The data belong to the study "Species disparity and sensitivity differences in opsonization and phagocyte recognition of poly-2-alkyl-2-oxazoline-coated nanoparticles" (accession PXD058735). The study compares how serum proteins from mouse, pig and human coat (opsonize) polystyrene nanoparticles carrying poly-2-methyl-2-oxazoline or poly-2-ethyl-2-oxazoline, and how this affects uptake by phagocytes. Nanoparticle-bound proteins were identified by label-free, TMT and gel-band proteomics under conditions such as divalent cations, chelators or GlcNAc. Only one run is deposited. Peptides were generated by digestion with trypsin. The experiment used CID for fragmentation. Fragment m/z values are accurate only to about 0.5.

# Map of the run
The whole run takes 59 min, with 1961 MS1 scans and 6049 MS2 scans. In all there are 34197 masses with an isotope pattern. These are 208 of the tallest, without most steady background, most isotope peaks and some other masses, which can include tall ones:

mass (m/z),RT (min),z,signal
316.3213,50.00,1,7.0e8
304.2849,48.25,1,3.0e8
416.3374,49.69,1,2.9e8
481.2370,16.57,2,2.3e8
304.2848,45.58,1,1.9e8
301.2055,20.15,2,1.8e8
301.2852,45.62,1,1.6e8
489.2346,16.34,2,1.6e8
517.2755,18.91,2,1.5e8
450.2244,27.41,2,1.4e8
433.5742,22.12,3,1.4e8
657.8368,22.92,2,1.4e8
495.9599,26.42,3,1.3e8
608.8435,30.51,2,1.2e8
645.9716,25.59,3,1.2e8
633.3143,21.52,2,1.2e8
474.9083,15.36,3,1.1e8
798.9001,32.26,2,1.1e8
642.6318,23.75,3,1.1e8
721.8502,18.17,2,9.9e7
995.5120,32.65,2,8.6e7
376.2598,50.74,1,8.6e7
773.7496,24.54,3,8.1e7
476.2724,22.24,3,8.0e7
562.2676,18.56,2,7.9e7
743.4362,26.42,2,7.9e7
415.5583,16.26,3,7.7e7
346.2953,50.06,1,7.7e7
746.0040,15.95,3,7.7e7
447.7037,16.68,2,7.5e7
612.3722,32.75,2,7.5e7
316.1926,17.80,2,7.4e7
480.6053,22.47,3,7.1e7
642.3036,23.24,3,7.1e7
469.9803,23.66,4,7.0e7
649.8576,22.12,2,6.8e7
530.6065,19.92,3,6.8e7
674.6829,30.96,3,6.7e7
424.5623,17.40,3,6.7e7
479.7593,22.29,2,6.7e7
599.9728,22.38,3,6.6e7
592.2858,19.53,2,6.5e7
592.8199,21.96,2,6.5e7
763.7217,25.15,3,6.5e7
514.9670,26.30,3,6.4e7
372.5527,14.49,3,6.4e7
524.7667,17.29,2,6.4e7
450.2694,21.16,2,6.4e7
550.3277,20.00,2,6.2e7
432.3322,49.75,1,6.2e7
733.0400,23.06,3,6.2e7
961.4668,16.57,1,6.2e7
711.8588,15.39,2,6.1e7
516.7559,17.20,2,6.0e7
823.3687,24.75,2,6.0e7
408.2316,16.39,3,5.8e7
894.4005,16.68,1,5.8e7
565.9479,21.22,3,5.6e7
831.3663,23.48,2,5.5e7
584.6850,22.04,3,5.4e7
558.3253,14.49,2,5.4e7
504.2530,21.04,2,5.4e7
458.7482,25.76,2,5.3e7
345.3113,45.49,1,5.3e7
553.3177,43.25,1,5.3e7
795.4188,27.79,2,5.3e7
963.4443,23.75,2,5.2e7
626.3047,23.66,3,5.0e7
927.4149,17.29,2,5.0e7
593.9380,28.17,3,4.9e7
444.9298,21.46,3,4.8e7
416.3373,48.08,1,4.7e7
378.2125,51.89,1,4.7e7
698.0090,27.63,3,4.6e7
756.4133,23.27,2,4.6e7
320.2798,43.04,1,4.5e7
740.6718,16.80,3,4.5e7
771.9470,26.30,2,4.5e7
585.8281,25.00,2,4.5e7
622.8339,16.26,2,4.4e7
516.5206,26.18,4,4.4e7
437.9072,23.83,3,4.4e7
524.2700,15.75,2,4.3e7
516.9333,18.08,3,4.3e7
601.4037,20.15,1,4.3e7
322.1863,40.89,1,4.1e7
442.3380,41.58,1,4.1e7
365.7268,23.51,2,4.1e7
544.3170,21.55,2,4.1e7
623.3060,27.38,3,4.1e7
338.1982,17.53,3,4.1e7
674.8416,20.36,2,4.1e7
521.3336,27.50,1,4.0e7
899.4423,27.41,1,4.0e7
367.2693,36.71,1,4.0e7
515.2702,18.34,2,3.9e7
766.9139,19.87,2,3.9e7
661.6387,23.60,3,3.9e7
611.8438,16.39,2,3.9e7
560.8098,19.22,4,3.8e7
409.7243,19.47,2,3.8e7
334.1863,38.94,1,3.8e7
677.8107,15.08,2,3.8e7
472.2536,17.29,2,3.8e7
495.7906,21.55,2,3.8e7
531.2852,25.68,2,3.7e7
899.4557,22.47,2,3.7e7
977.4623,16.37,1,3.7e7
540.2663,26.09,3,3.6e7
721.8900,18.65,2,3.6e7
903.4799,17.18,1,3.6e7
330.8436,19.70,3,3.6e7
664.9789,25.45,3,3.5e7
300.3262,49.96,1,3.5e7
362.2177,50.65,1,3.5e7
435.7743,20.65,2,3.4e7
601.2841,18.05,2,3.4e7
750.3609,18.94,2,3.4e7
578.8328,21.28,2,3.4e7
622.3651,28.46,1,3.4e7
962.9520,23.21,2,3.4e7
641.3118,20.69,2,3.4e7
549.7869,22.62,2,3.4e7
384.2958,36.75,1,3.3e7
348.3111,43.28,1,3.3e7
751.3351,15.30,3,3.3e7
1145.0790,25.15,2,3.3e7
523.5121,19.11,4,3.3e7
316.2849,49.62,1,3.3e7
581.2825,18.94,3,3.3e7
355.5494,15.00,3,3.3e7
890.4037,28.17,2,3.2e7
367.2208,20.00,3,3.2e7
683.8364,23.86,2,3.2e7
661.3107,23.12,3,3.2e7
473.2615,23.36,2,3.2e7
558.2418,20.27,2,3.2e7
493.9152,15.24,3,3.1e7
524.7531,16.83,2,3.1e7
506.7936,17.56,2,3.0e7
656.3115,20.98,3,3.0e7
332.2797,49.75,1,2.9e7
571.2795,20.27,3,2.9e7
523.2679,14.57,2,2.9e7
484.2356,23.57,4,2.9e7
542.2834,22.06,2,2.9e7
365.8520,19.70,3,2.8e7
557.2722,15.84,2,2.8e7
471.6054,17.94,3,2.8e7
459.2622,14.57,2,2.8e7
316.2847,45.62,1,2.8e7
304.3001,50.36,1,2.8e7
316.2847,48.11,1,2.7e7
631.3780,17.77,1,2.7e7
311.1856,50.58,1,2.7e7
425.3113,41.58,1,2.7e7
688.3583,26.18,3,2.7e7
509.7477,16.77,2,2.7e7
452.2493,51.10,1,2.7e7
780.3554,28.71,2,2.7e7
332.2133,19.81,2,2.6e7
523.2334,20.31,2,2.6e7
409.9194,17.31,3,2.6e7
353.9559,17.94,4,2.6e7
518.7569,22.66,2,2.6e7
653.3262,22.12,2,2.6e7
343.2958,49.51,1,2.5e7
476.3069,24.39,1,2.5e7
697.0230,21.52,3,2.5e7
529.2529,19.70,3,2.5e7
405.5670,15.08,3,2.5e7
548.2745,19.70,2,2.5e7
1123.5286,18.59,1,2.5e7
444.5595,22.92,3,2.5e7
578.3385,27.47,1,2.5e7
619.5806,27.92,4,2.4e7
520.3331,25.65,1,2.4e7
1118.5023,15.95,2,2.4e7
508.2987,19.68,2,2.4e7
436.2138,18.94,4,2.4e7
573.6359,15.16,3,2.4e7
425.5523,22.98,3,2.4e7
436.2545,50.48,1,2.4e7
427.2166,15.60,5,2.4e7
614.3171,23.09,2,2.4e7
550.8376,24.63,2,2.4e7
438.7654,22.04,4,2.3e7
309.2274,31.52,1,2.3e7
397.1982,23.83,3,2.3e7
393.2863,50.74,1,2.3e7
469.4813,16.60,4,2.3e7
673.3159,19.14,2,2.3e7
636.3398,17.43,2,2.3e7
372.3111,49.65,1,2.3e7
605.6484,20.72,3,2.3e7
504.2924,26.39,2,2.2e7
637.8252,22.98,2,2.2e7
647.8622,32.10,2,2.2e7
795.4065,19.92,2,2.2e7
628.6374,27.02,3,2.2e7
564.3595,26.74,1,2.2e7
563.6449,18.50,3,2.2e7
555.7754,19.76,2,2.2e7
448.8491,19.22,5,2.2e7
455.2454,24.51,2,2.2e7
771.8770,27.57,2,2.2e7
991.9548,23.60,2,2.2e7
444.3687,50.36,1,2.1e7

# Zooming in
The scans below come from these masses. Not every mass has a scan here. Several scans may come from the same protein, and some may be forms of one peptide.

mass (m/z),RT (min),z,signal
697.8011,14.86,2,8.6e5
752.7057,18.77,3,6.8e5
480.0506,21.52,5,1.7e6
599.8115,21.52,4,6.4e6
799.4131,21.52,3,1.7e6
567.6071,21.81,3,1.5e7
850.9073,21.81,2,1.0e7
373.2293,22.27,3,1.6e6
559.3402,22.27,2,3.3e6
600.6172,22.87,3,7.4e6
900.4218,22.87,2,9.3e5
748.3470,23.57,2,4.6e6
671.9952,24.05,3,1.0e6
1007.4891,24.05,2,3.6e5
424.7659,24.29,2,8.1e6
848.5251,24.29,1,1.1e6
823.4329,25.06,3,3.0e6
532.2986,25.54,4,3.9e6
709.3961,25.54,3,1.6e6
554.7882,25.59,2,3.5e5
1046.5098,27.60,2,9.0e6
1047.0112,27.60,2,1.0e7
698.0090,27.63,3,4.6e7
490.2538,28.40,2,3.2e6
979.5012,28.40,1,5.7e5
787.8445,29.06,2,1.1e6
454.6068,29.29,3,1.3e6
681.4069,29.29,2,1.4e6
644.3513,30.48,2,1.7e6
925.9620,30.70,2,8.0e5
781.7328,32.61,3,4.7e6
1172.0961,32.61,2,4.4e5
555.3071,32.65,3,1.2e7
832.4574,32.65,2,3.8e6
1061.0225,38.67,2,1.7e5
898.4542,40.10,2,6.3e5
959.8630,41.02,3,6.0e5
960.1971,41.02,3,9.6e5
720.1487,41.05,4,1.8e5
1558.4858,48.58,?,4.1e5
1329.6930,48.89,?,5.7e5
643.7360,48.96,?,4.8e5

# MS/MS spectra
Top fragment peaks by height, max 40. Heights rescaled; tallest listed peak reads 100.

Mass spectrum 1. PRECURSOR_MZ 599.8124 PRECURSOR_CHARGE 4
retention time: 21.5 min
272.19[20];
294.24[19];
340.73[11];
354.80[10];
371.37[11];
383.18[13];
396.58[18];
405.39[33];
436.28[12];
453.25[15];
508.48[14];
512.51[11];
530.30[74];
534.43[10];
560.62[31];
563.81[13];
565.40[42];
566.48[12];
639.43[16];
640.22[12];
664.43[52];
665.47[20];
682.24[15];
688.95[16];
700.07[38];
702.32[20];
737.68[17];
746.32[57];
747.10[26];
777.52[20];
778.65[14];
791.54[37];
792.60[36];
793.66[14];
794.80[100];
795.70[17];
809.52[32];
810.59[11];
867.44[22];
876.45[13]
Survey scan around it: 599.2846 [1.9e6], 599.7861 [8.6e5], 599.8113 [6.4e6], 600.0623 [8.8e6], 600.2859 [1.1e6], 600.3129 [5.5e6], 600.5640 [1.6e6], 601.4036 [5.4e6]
Peak annotations:
272.19,y2
294.24,b2
354.80,b6++
371.37,y3
405.39,b7++
508.48,y4
530.30,y14+++
560.62,b10++
565.40,y5
566.48,y5 isotope
639.43,y11++
664.43,y6
665.47,y6 isotope
682.24,b12++
688.95,y12++
746.32,b13++ or y13++
794.80,y14++
809.52,b7
810.59,b7 isotope
ID: HRPGPYTPNVNEEIQVGHVPR
Est. probability: 99%
From: Fibronectin (FN1, A0A8D1VDG8, Sus scrofa)

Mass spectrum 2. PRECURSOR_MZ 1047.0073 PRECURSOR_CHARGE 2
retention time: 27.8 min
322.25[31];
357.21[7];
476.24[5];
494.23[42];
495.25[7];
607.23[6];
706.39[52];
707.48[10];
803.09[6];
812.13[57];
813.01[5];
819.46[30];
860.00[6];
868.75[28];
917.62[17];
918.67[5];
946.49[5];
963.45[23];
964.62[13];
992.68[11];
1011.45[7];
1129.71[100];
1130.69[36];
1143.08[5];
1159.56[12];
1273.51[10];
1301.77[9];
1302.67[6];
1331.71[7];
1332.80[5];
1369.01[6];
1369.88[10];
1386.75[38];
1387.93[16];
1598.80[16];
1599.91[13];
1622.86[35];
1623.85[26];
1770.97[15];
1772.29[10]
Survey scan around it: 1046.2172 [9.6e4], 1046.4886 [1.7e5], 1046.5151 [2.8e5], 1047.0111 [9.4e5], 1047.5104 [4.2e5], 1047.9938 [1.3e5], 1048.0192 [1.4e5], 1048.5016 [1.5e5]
Peak annotations:
322.25,y2
357.21,b3
476.24,y4-H2O
494.23,y4
495.25,y4 isotope
607.23,b6-NH3
706.39,y6
707.48,y6 isotope
803.09,y15-H2O++
812.13,y15++
819.46,y7
868.75,y16++
946.49,b9-NH3
963.45,b9
964.62,b9 isotope
1129.71,y10
1130.69,y10 isotope
1273.51,b12
1331.71,y12
1332.80,y12 isotope
1369.88,b13-NH3
1386.75,b13
1387.93,b13 isotope
1598.80,b15
1599.91,b15 isotope
1622.86,y15
1623.85,y15 isotope
1770.97,b17
ID: NLEIPGHSDPNVIPDGDFR picked at isotope +1
Est. probability: 90%
From: C4a anaphylatoxin (A0A8D1JAI8, Sus scrofa)

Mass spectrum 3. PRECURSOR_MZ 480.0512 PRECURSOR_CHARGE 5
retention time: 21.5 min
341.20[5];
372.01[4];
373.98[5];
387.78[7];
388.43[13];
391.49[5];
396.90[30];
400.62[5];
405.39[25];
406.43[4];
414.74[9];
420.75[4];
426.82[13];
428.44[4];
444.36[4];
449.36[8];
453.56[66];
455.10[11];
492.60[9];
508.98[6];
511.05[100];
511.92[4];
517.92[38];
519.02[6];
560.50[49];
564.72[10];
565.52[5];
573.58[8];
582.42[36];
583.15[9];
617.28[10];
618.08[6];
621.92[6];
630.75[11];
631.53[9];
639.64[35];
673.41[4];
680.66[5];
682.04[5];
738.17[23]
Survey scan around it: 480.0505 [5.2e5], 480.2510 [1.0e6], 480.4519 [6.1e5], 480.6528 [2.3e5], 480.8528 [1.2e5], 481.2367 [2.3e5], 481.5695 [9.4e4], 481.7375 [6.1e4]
Same neutral mass as scan 1, at another charge and at about the same time. Shared peaks include scan 1's b7++, b10++, b12++ and y11++.
Peak annotations:
396.90,y7++
405.39,b7++
426.82,y11+++
453.56,y8++ or b8++
455.10,b12+++
511.05,b9++
517.92,y9++
560.50,b10++
582.42,y10++
617.28,b11++
639.64,y11++
682.04,b12++
ID: HRPGPYTPNVNEEIQVGHVPR
Est. probability: 98%
From: Fibronectin (FN1, A0A8D1VDG8, Sus scrofa)

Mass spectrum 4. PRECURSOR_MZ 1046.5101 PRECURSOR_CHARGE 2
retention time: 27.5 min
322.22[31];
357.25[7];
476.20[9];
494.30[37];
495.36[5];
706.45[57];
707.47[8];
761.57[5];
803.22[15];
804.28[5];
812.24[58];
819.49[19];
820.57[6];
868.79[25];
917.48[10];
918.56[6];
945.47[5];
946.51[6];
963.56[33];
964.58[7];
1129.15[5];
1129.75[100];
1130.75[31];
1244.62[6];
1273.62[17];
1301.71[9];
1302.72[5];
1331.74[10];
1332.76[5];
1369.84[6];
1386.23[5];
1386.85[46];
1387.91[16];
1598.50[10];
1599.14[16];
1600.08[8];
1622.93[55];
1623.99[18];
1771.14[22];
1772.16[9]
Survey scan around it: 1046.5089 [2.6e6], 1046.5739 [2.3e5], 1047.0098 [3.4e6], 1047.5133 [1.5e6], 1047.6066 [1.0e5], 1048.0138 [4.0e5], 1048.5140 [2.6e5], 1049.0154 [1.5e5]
Peak annotations:
322.22,y2
357.25,b3
476.20,y4-H2O
494.30,y4
495.36,y4 isotope
706.45,y6
707.47,y6 isotope
761.57,b7
803.22,y15-H2O++
812.24,y15++
819.49,y7
868.79,y16++
945.47,b9-H2O
946.51,b9-NH3
963.56,b9
964.58,b9 isotope
1129.75,y10
1130.75,y10 isotope
1244.62,y11
1273.62,b12
1331.74,y12
1332.76,y12 isotope
1369.84,b13-NH3
1386.85,b13
1387.91,b13 isotope
1599.14,b15
1600.08,b15 isotope
1622.93,y15
1623.99,y15 isotope
1771.14,b17
1772.16,b17 isotope
ID: NLEIPGHSDPNVIPDGDFR
Est. probability: 99%
From: C4a anaphylatoxin (A0A8D1JAI8, Sus scrofa)

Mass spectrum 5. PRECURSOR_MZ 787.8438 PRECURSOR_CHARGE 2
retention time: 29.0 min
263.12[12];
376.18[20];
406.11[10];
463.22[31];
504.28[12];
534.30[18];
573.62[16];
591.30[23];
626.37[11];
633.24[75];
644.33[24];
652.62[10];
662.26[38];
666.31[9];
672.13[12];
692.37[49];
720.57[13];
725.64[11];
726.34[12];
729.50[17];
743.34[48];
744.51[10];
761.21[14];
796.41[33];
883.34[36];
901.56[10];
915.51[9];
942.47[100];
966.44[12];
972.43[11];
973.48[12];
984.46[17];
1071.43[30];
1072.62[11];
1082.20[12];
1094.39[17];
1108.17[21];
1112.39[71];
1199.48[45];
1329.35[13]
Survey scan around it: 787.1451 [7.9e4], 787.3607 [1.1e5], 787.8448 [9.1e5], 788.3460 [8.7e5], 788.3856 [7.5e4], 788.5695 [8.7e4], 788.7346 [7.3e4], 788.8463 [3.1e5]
Peak annotations:
263.12,b2
376.18,b3
406.11,y3
463.22,y4
504.28,b4
591.30,y5
633.24,b5
692.37,y6
796.41,b6
883.34,b7
942.47,y8
966.44,b8-H2O
984.46,b8
1071.43,y9
1072.62,y9 isotope
1094.39,b9-H2O
1112.39,b9
1199.48,y10
ID: DFIQEYSTQGC[+57.0215]QV
Est. probability: 99%
From: C4a anaphylatoxin (A0A8D1JAI8, Sus scrofa)

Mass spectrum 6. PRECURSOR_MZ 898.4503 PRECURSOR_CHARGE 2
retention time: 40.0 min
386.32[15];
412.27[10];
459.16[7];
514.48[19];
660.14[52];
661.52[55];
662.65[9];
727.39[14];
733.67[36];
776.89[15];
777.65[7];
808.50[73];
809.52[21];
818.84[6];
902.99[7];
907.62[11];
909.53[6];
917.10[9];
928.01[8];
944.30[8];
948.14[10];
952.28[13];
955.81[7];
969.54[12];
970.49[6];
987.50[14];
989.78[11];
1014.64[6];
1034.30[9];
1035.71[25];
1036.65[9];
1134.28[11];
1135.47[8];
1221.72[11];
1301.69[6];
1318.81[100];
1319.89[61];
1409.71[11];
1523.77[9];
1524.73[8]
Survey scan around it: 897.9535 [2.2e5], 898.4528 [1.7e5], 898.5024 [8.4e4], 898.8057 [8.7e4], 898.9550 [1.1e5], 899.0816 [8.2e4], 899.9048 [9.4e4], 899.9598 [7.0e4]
Peak annotations:
386.32,y3
459.16,b4-H2O
514.48,y4
660.14,y10++
661.52,y5
662.65,y5 isotope
733.67,y11++
776.89,y12++
808.50,y6
809.52,y6 isotope
907.62,y7
969.54,b8-H2O
987.50,b8
1035.71,y8
1036.65,y8 isotope
1221.72,y9
1301.69,y10-NH3
1318.81,y10
1319.89,y10 isotope
1409.71,b11
1523.77,b12
1524.73,b12 isotope
ID: IESFPWQVFFQNPR picked at isotope +1
Est. probability: 99%
From: Complement C1s subcomponent (Q69DK8, Sus scrofa)

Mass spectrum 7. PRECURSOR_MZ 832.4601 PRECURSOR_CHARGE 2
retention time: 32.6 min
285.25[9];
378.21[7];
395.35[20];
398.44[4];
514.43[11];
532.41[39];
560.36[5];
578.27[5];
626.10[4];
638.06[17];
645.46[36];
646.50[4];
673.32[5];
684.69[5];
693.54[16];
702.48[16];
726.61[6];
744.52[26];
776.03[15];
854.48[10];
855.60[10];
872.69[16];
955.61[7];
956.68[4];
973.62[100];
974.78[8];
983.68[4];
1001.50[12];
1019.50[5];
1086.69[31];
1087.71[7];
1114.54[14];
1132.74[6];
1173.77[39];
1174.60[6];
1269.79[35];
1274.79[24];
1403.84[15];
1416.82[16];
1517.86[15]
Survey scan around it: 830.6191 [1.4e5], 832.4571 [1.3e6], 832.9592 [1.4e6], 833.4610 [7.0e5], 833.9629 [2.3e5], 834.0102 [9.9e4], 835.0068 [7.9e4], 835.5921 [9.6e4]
Peak annotations:
378.21,y3-NH3
395.35,y3
514.43,y4-H2O
532.41,y4
560.36,b5-H2O
578.27,b5
638.06,y11++
645.46,y5
646.50,y5 isotope
673.32,b6-H2O
693.54,y12-H2O++
702.48,y12++
726.61,y6-H2O
744.52,y6
776.03,y13++
854.48,y7-H2O
855.60,y7-NH3
872.69,y7
955.61,y8-H2O
973.62,y8
974.78,y8 isotope
1001.50,b9-H2O
1019.50,b9
1086.69,y9
1087.71,y9 isotope
1132.74,b10
1173.77,y10
1174.60,y10 isotope
1269.79,b11
1274.79,y11
1403.84,y12
1416.82,b12
1517.86,b13
ID: LFETSITQVLHFTK
Est. probability: 99%
From: C4a anaphylatoxin (A0A8D1JAI8, Sus scrofa)

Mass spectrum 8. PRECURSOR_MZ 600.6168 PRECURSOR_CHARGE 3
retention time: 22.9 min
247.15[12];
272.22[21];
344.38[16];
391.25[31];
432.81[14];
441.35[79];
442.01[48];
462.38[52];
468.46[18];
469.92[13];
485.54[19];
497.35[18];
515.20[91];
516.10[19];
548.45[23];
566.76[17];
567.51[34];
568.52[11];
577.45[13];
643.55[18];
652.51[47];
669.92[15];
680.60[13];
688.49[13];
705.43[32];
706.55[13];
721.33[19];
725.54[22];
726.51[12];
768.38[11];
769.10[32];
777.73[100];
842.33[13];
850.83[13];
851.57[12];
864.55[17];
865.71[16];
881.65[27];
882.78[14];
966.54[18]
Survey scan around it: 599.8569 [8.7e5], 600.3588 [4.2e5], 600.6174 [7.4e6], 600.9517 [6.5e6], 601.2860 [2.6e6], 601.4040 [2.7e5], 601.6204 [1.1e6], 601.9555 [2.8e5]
Peak annotations:
247.15,b2
391.25,y3
462.38,y4
497.35,b4
548.45,b9++
577.45,y5
652.51,y11++
669.92,b11++
705.43,y6 or b12++
768.38,y13-H2O++
777.73,y13++
850.83,y14++
966.54,b8
ID: VFIHPGWEEQDASER
Est. probability: 99%
From: Complement C1s subcomponent (Q69DK8, Sus scrofa)

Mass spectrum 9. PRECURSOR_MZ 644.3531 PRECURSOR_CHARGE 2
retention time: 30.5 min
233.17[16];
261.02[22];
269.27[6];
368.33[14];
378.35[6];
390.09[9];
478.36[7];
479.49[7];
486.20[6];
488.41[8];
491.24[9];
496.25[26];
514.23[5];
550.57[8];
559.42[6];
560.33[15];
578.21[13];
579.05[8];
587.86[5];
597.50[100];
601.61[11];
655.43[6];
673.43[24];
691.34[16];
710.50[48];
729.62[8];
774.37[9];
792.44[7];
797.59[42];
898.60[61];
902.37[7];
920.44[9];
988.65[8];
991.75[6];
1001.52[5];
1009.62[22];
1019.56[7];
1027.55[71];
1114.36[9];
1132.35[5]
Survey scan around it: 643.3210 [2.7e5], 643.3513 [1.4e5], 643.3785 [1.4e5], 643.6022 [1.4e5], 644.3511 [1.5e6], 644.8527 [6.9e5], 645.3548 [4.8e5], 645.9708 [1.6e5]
Against scan 7, this peptide measures about 376.21 Da lighter. Recurring here: that scan's b5 and b9. Moved by the same mass: scan 7's y5 to 269.27 (y2 here), y6 to 368.33 (y3 here), y7 to 496.25 (y4 here), y8 to 597.50 (y5 here), y9 to 710.50 (y6 here).
Peak annotations:
233.17,a2
261.02,b2
269.27,y2
368.33,y3
390.09,b3
478.36,y4-H2O
491.24,b4
496.25,y4
514.23,y9++
560.33,b5-H2O
578.21,b5
587.86,y10++
597.50,y5
673.43,b6-H2O
691.34,b6
710.50,y6
774.37,b7-H2O
792.44,b7
797.59,y7
898.60,y8
902.37,b8-H2O
920.44,b8
1001.52,b9-H2O
1009.62,y9-H2O
1019.56,b9
1027.55,y9
ID: LFETSITQVLH
Est. probability: 99%
From: C4a anaphylatoxin (A0A8D1JAI8, Sus scrofa)

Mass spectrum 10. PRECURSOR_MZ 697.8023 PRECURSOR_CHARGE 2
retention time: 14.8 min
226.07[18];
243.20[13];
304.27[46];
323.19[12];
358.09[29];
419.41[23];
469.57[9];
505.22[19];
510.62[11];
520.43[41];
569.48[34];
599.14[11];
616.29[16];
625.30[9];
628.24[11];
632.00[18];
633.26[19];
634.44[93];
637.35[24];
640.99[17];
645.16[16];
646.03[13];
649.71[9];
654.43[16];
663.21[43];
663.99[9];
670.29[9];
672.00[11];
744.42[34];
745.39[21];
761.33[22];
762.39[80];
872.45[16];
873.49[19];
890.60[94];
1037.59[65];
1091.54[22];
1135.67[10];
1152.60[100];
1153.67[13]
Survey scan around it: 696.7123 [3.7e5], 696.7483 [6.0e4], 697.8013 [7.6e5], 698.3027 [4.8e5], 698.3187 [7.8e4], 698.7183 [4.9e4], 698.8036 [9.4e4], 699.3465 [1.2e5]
Peak annotations:
226.07,b2-NH3
243.20,b2
304.27,y2
358.09,b3
419.41,y3
505.22,b4
520.43,y4
616.29,b5-NH3 or y5-H2O
632.00,y10-H2O++
633.26,b5
634.44,y5
640.99,y10++
744.42,b6-NH3 or y6-H2O
761.33,b6
762.39,y6
872.45,y7-H2O
873.49,y7-NH3
890.60,y7
1037.59,y8
1091.54,b9
1152.60,y9
1153.67,y9 isotope
ID: NQDFQQNTDER
Est. probability: 99%
From: C4a anaphylatoxin (A0A8D1JAI8, Sus scrofa)

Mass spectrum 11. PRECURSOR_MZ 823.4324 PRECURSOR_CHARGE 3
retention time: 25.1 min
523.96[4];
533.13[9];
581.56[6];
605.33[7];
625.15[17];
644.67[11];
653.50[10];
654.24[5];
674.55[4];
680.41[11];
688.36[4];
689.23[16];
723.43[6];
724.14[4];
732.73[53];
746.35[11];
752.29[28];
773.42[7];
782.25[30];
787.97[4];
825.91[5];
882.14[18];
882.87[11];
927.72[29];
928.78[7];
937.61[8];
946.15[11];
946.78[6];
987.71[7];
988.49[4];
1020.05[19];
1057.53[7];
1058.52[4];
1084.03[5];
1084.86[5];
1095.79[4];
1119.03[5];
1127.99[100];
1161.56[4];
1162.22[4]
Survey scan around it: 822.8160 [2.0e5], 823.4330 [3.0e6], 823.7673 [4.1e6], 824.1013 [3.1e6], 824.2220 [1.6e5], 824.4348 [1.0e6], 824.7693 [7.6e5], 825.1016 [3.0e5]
Peak annotations:
533.13,y10++
581.56,y11++
625.15,y12++
653.50,y13++
654.24,b13++
688.36,b6-H2O
689.23,y14++ or b6-NH3
732.73,y15++
752.29,y22+++
782.25,y16++
882.14,y18++
927.72,y9
928.78,y9 isotope
946.15,y19++
1084.03,y21++
1127.99,y22++
1161.56,y11
ID: TISEM[+15.9949]QLSVSAGSPHPATGTIIVR
Est. probability: 99%
From: C4a anaphylatoxin (A0A8D1JAI8, Sus scrofa)

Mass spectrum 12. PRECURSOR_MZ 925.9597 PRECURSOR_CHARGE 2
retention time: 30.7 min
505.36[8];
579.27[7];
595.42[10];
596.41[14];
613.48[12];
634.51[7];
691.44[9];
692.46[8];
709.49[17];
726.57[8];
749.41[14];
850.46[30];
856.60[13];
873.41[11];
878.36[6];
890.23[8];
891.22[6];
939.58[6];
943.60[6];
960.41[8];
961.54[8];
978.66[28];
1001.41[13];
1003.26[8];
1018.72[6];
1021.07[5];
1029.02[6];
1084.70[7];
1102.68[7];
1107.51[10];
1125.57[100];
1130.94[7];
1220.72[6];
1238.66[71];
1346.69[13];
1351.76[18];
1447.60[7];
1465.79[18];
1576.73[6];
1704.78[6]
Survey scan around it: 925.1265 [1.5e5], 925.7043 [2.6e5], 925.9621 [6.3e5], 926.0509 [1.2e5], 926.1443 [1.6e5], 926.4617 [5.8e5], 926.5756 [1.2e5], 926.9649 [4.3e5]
Peak annotations:
505.36,y4
595.42,b6-H2O
596.41,b6-NH3
613.48,b6
634.51,y5
709.49,b7-NH3
726.57,b7
749.41,y6
850.46,y7
856.60,b8-NH3
873.41,b8 or y15-H2O++
960.41,y8-H2O
961.54,y8-NH3
978.66,y8
1084.70,b10-H2O
1102.68,b10
1107.51,y9-H2O
1125.57,y9
1220.72,y10-H2O
1238.66,y10
1346.69,b12
1351.76,y11
1465.79,y12
1576.73,b14
1704.78,b15
ID: SNALNIIFQTDETEQK
Est. probability: 99%
From: Complement C1s subcomponent (Q69DK8, Sus scrofa)

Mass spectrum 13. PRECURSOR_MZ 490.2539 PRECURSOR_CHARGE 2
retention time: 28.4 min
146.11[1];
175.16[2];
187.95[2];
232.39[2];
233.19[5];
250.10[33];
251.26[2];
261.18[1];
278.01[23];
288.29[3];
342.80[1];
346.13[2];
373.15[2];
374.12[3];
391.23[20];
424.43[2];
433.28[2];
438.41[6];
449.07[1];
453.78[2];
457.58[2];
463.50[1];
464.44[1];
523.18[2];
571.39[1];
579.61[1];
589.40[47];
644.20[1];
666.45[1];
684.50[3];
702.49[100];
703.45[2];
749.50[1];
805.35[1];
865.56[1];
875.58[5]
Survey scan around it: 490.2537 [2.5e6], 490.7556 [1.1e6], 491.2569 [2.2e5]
Peak annotations:
175.16,y1
250.10,a2
278.01,b2
288.29,y2
374.12,b3-NH3
391.23,b3
433.28,y6++
589.40,y4
684.50,y5-H2O
702.49,y5
703.45,y5 isotope
ID: NYIDWIR
Est. probability: 98%
From: Complement C1s subcomponent (Q69DK8, Sus scrofa) (or a close relative)

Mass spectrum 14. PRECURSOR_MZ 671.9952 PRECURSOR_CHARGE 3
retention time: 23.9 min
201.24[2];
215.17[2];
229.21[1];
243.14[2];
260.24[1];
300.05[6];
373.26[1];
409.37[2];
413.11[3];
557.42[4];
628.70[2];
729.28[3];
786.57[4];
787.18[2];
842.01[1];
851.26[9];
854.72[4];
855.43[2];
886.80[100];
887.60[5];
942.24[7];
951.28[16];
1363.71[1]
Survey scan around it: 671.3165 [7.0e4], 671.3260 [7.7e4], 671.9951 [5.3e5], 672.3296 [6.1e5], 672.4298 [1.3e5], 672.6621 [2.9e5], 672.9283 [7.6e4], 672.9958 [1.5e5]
Peak annotations:
243.14,b2
786.57,y13++
851.26,y14++
886.80,y15++
951.28,y16++
ID: IEAEDTSLLDKM[+15.9949]QDYVK
Est. probability: 90%
From: Apolipoprotein C-III (APOC3, P27917, Sus scrofa)

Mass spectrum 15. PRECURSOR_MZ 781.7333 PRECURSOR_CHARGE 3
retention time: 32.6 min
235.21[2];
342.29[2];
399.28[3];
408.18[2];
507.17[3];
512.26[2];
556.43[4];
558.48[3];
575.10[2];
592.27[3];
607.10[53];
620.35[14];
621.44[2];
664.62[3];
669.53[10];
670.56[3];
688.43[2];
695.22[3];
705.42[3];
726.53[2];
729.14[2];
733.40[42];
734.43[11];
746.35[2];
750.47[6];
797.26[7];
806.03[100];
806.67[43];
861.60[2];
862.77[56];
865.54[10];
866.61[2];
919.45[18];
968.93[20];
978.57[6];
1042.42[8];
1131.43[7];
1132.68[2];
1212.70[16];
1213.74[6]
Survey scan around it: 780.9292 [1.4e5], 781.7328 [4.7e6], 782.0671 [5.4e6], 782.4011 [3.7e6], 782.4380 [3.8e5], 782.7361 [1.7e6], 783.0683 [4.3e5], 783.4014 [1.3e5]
Peak annotations:
408.18,b3
507.17,b4
558.48,y9++
607.10,y10++
620.35,b5
621.44,b5 isotope
664.62,y11++
695.22,y18+++
705.42,a6
733.40,b6
734.43,b6 isotope
750.47,y6
806.03,y14++
862.77,y15++
865.54,y7
866.61,y7 isotope
919.45,y16++
968.93,y17++
978.57,y8
1042.42,y18++
1131.43,b10
1212.70,y10
1213.74,y10 isotope
ID: FLM[+15.9949]VLLGPEDPHIDYNQLGR
Est. probability: 99%
From: Anion exchange protein (SLC4A1, A0A8D0QBD2, Sus scrofa)

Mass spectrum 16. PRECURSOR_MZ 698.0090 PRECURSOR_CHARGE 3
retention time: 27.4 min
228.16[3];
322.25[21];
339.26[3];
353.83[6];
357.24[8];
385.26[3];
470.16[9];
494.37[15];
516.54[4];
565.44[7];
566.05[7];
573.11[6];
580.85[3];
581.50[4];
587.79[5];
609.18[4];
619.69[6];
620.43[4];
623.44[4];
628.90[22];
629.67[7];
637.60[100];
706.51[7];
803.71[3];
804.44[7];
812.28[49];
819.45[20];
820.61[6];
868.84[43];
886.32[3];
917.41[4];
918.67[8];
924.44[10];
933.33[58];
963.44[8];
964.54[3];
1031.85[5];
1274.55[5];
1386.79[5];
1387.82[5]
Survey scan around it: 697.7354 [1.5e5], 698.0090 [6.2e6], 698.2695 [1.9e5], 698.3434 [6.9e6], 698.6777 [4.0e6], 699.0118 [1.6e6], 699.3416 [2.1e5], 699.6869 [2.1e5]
Same neutral mass as scan 4, in a different charge state and at about the same time. The peaks in common include that scan's b9, b13, y2, y4, y6, y7, y15++ and y16++.
Peak annotations:
228.16,b2
322.25,y2
339.26,b3-H2O
353.83,y6++
357.24,b3
470.16,b4
494.37,y4
565.44,y10++
587.79,b11++
609.18,y5
637.60,b12++
706.51,y6
812.28,y15++
819.45,y7
820.61,y7 isotope
868.84,y16++
886.32,b17++
918.67,y8
924.44,y17-H2O++ or y17-NH3++
933.33,y17++
963.44,b9
964.54,b9 isotope
1386.79,b13
1387.82,b13 isotope
ID: NLEIPGHSDPNVIPDGDFR
Est. probability: 99%
From: C4a anaphylatoxin (A0A8D1JAI8, Sus scrofa)

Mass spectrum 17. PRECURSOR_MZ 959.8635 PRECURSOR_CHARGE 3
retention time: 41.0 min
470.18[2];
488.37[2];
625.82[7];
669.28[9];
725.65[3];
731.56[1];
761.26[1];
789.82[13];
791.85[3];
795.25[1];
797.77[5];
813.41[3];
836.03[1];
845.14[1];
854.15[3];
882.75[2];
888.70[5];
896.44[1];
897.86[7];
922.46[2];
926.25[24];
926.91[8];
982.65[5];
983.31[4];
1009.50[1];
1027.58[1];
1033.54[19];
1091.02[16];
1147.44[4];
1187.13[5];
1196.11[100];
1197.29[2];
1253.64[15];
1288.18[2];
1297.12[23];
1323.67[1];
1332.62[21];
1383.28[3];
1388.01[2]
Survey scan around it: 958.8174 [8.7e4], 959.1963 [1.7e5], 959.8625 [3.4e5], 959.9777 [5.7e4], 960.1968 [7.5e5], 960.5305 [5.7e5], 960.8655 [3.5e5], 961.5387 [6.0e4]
Peak annotations:
488.37,b5
669.28,y13++
725.65,y14++
789.82,y16++
797.77,y24+++
813.41,b8
854.15,y17++
897.86,y18++
922.46,y28+++
926.25,y19++
982.65,y20++
1027.58,b10
1033.54,y21++
1091.02,y22++
1147.44,y23++
1196.11,y24++
1253.64,y25++
1297.12,y26++
1332.62,y27++
ID: LTASDPLDTLGSEGALSPGGLASLLRLPR
Est. probability: 99%
From: C4a anaphylatoxin (A0A8D1JAI8, Sus scrofa)

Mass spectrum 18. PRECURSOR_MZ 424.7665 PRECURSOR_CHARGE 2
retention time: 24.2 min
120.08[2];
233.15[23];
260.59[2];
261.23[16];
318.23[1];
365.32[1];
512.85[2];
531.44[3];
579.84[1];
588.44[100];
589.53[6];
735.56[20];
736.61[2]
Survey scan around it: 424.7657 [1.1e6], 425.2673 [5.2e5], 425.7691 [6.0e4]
Peak annotations:
120.08,F immonium
233.15,a2
261.23,b2
318.23,b3
531.44,y5
588.44,y6
589.53,y6 isotope
735.56,y7
736.61,y7 isotope
ID: IFGGIITK
Est. probability: 90%
From: Complement C1s subcomponent (Q69DK8, Sus scrofa)

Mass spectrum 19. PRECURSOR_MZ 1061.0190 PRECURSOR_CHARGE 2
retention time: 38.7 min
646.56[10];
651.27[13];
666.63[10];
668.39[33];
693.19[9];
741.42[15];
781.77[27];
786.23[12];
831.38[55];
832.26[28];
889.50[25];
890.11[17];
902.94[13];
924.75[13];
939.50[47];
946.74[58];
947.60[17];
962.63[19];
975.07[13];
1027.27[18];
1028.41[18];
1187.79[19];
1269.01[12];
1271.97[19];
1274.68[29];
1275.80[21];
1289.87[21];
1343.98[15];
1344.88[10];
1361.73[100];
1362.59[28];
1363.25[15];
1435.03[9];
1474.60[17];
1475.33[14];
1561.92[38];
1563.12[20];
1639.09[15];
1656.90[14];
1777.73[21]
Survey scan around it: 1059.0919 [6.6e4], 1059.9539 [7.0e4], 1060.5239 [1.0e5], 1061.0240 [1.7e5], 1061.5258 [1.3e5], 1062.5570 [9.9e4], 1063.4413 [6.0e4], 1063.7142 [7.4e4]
Peak annotations:
646.56,b6
651.27,y5-NH3
668.39,y5
741.42,b7-H2O
781.77,y13++
831.38,y6
832.26,y6 isotope
889.50,y15++
946.74,y7
947.60,y7 isotope
1187.79,y9
1274.68,y10
1275.80,y10 isotope
1289.87,b12
1361.73,y11
1362.59,y11 isotope
1474.60,y12
1561.92,y13
1777.73,y15
ID: GWVTDSISSLKDYWSTFK picked at isotope +1
Est. probability: 99%
From: Apolipoprotein C-III (APOC3, P27917, Sus scrofa)

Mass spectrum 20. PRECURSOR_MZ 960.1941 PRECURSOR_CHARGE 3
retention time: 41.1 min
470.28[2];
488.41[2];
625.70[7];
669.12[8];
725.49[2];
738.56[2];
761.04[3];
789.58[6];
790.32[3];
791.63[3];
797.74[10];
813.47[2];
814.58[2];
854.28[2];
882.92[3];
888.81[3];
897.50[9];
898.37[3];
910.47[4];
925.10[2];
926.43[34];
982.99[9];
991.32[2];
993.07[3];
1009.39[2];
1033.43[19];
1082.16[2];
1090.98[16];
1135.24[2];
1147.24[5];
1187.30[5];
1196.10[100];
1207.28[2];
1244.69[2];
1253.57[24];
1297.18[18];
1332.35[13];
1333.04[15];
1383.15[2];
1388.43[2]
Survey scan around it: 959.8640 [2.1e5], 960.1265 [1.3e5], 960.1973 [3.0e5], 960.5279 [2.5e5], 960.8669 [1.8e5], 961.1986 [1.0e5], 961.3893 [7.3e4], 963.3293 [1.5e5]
Peak annotations:
669.12,y13++
725.49,y14++
761.04,y15++
789.58,y16++
797.74,y24+++
813.47,b8
897.50,y18++
926.43,y19++
982.99,y20++
1009.39,b10-H2O
1033.43,y21++
1090.98,y22++
1147.24,y23++
1196.10,y24++
1253.57,y25++
1297.18,y26++
1332.35,y27++
ID: LTASDPLDTLGSEGALSPGGLASLLRLPR picked at isotope +1
Est. probability: 99%
From: C4a anaphylatoxin (A0A8D1JAI8, Sus scrofa)

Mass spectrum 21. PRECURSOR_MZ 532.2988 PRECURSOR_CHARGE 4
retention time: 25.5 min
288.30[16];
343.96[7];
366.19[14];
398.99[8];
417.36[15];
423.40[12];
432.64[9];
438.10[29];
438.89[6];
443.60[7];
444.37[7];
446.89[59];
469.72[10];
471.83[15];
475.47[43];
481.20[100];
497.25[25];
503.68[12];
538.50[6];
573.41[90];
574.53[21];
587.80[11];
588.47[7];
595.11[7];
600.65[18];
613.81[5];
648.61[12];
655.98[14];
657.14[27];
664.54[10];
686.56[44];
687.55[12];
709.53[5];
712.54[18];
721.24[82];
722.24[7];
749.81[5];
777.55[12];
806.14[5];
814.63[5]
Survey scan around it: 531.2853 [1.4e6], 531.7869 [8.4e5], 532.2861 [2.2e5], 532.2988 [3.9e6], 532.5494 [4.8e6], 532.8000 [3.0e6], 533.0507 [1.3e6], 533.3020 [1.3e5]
Peak annotations:
288.30,y2
343.96,y6++
366.19,b3
417.36,y3
423.40,b7++
471.83,b8++
481.20,b12+++
573.41,y5
574.53,y5 isotope
587.80,y15+++
600.65,b10++
657.14,b11++
686.56,y6
687.55,y6 isotope
721.24,b12++
777.55,b13++
806.14,b14++
814.63,y7
ID: HLDTHKLPEQLQIGVELR
Est. probability: 98%
From: Anion exchange protein (SLC4A1, A0A8D0QBD2, Sus scrofa)

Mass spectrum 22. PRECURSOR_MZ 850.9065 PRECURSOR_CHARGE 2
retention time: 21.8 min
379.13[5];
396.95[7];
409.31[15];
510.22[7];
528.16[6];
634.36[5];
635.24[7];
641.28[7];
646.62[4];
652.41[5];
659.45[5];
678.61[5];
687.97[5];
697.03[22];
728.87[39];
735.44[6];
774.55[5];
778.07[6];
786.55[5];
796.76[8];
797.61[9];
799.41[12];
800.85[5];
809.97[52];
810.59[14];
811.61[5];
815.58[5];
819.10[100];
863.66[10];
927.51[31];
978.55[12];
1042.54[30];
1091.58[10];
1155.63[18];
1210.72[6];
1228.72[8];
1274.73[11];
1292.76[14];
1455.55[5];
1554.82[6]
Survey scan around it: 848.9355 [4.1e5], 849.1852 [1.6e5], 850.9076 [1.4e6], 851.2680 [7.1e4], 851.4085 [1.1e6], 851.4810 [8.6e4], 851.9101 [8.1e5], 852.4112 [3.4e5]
Peak annotations:
409.31,y3
528.16,b5-H2O
634.36,y5-H2O
641.28,b6-H2O
652.41,y5
659.45,b6
678.61,y11++
774.55,b7
786.55,y13++
799.41,y6
927.51,y7
1042.54,y8
1155.63,y9
1274.73,b11-H2O
1292.76,b11
1455.55,b12
ID: EDTSLLDKM[+15.9949]QDYVK
Est. probability: 99%
From: Apolipoprotein C-III (APOC3, P27917, Sus scrofa)

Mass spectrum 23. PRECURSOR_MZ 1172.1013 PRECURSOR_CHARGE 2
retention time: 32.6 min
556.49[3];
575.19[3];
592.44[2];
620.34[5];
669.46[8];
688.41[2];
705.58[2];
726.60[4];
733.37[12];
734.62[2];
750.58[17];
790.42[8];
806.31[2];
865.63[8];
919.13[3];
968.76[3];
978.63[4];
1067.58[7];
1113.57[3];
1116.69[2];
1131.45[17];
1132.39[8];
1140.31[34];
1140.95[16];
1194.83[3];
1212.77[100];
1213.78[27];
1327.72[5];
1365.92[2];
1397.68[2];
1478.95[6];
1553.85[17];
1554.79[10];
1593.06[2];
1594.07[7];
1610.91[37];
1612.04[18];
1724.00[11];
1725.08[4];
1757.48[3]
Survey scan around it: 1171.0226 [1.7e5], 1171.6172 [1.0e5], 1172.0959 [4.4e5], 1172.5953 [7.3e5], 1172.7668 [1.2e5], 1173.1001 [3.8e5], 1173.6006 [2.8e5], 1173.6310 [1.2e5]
The same neutral mass as scan 15, in a different charge state and at about the same time. Shared peaks include scan 15's b10, y6, y7, y8, y10, y14++, y16++ and y17++.
Peak annotations:
592.44,a5
620.34,b5
705.58,a6
733.37,b6 or y6-NH3
750.58,y6
790.42,b7
806.31,y14++
865.63,y7
919.13,y16++
968.76,y17++
978.63,y8
1113.57,b10-H2O
1131.45,b10
1132.39,b10 isotope
1194.83,y10-H2O
1212.77,y10
1213.78,y10 isotope
1327.72,y11
1365.92,b12
1478.95,b13
1553.85,y13
1554.79,y13 isotope
1593.06,y14-H2O
1594.07,b14
1610.91,y14
1612.04,y14 isotope
1724.00,y15
1725.08,y15 isotope
ID: FLM[+15.9949]VLLGPEDPHIDYNQLGR
Est. probability: 90%
From: Anion exchange protein (SLC4A1, A0A8D0QBD2, Sus scrofa)

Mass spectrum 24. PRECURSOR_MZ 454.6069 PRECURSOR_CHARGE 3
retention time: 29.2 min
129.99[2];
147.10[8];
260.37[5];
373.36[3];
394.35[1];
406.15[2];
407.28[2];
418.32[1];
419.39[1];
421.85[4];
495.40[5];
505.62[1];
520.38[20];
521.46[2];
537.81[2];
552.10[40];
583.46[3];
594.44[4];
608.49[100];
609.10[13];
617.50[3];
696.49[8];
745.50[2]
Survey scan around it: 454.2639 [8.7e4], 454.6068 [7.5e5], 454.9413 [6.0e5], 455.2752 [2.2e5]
Peak annotations:
147.10,y1
260.37,y2
406.15,b11+++
421.85,b8++
495.40,b9++
520.38,y4 or b4
552.10,b10++
594.44,y11-H2O++
608.49,b11++
ID: RHLIPGAPFLLQ
Est. probability: 99%
From: C4a anaphylatoxin (A0A8D1JAI8, Sus scrofa)

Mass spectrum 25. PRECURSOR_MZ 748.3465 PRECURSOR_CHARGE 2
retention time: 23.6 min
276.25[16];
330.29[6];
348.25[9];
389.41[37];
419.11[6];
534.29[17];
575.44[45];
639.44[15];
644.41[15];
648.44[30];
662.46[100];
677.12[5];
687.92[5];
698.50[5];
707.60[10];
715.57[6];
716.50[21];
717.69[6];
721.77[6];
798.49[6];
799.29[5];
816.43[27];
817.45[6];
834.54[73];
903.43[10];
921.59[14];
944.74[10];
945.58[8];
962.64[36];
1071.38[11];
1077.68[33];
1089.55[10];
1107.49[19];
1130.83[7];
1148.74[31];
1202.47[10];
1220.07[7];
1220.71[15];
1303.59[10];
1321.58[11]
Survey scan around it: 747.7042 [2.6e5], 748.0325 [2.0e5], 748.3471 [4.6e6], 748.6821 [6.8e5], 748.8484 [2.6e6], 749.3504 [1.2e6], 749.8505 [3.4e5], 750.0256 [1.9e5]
Peak annotations:
276.25,y2
330.29,b3-H2O
348.25,b3
389.41,y3
534.29,b5
575.44,y4
639.44,y11-H2O++
644.41,b6-H2O
648.44,y11++
662.46,y5
715.57,y6-H2O
716.50,y6-NH3
717.69,y6-NH3 isotope
816.43,b8-H2O
834.54,y7
903.43,b9-H2O
921.59,b9
962.64,y8
1077.68,y9
1089.55,b10-H2O
1107.49,b10
1148.74,y10
1220.71,b11
1303.59,b12-H2O
1321.58,b12
ID: AEM[+15.9949]ADQTASWLTR
Est. probability: 99%
From: C4a anaphylatoxin (A0A8D1JAI8, Sus scrofa)

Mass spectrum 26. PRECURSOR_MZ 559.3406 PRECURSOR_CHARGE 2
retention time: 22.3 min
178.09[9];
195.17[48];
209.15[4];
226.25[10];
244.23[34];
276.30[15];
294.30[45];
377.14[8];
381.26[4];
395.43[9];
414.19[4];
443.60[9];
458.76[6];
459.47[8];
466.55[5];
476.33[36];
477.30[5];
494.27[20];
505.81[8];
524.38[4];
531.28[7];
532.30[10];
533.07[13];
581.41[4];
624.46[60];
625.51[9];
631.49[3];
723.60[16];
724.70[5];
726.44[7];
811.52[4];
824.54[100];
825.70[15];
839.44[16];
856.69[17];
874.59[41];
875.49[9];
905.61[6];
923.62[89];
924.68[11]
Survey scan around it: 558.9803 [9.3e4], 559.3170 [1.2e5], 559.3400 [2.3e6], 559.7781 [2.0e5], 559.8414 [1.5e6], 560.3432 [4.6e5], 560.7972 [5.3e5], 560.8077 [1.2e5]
Peak annotations:
178.09,b2-NH3
195.17,b2
226.25,y2-H2O
244.23,y2
276.30,b3-H2O
294.30,b3
377.14,b4-H2O
381.26,b8++
395.43,b4
414.19,y4
476.33,b5-H2O
477.30,b5-H2O isotope
494.27,b5
624.46,y6
625.51,y6 isotope
723.60,y7
724.70,y7 isotope
824.54,y8
825.70,y8 isotope
874.59,b9
875.49,b9 isotope
905.61,y9-H2O
923.62,y9
924.68,y9 isotope
ID: GHVTVPIGIPK
Est. probability: 99%
From: C4a anaphylatoxin (A0A8D1JAI8, Sus scrofa)

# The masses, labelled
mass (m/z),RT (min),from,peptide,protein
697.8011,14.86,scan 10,NQDFQQNTDER,C4a anaphylatoxin (A0A8D1JAI8)
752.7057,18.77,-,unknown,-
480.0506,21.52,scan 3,HRPGPYTPNVNEEIQVGHVPR,FN1
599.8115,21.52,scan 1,HRPGPYTPNVNEEIQVGHVPR,FN1
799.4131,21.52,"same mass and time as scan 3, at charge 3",HRPGPYTPNVNEEIQVGHVPR,FN1
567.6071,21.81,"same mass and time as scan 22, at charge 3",EDTSLLDKM[+15.9949]QDYVK,APOC3
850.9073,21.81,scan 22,EDTSLLDKM[+15.9949]QDYVK,APOC3
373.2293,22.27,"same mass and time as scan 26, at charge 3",GHVTVPIGIPK,C4a anaphylatoxin (A0A8D1JAI8)
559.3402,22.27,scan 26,GHVTVPIGIPK,C4a anaphylatoxin (A0A8D1JAI8)
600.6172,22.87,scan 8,VFIHPGWEEQDASER,Complement C1s subcomponent (Q69DK8)
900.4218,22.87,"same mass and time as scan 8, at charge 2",VFIHPGWEEQDASER,Complement C1s subcomponent (Q69DK8)
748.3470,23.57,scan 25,AEM[+15.9949]ADQTASWLTR,C4a anaphylatoxin (A0A8D1JAI8)
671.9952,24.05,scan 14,IEAEDTSLLDKM[+15.9949]QDYVK,APOC3
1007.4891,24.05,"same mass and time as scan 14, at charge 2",IEAEDTSLLDKM[+15.9949]QDYVK,APOC3
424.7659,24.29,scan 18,IFGGIITK,Complement C1s subcomponent (Q69DK8)
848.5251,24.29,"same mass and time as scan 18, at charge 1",IFGGIITK,Complement C1s subcomponent (Q69DK8)
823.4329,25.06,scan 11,TISEM[+15.9949]QLSVSAGSPHPATGTIIVR,C4a anaphylatoxin (A0A8D1JAI8)
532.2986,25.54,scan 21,HLDTHKLPEQLQIGVELR,SLC4A1
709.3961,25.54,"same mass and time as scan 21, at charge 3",HLDTHKLPEQLQIGVELR,SLC4A1
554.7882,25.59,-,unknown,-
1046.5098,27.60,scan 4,NLEIPGHSDPNVIPDGDFR,C4a anaphylatoxin (A0A8D1JAI8)
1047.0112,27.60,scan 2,NLEIPGHSDPNVIPDGDFR picked at isotope +1,C4a anaphylatoxin (A0A8D1JAI8)
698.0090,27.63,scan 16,NLEIPGHSDPNVIPDGDFR,C4a anaphylatoxin (A0A8D1JAI8)
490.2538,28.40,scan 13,NYIDWIR,Complement C1s subcomponent (Q69DK8) (or a close relative)
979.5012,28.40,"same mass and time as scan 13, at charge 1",NYIDWIR,Complement C1s subcomponent (Q69DK8) (or a close relative)
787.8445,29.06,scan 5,DFIQEYSTQGC[+57.0215]QV,C4a anaphylatoxin (A0A8D1JAI8)
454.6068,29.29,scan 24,RHLIPGAPFLLQ,C4a anaphylatoxin (A0A8D1JAI8)
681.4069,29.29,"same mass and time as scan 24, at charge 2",RHLIPGAPFLLQ,C4a anaphylatoxin (A0A8D1JAI8)
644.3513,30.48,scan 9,LFETSITQVLH,C4a anaphylatoxin (A0A8D1JAI8)
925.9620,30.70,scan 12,SNALNIIFQTDETEQK,Complement C1s subcomponent (Q69DK8)
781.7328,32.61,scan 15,FLM[+15.9949]VLLGPEDPHIDYNQLGR,SLC4A1
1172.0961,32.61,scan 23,FLM[+15.9949]VLLGPEDPHIDYNQLGR,SLC4A1
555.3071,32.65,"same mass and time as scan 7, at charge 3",LFETSITQVLHFTK,C4a anaphylatoxin (A0A8D1JAI8)
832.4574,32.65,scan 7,LFETSITQVLHFTK,C4a anaphylatoxin (A0A8D1JAI8)
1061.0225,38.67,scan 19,GWVTDSISSLKDYWSTFK picked at isotope +1,APOC3
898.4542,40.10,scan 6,IESFPWQVFFQNPR picked at isotope +1,Complement C1s subcomponent (Q69DK8)
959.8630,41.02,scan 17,LTASDPLDTLGSEGALSPGGLASLLRLPR,C4a anaphylatoxin (A0A8D1JAI8)
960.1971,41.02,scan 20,LTASDPLDTLGSEGALSPGGLASLLRLPR picked at isotope +1,C4a anaphylatoxin (A0A8D1JAI8)
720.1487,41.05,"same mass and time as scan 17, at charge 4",LTASDPLDTLGSEGALSPGGLASLLRLPR,C4a anaphylatoxin (A0A8D1JAI8)
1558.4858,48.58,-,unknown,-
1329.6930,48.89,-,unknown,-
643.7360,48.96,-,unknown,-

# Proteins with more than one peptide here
- Scans 2, 4, 5, 7, 9, 10, 11, 16, 17, 20, 24, 25 and 26: 10 peptides of C4a anaphylatoxin (A0A8D1JAI8, Sus scrofa). These scans cover residues 376-387, 417-462, 955-973, 978-1006, 1276-1288, 1689-1702 and 1779-1791 of its 1791 residues.
- Scans 6, 8, 12, 13 and 18: 5 peptides of Complement C1s subcomponent (Q69DK8, Sus scrofa). These scans cover residues 265-280, 438-459, 508-522 and 669-675 of its 687 residues. 1 of the peptides could also come from a close relative.
- Scans 14, 19 and 22: 3 peptides of Apolipoprotein C-III (APOC3, P27917, Sus scrofa). These scans cover residues 21-37 and 61-78 of its 96 residues.
- Scans 15, 21 and 23: 2 peptides of Anion exchange protein (SLC4A1, A0A8D0QBD2, Sus scrofa). These scans cover residues 57-74 and 286-305 of its 930 residues.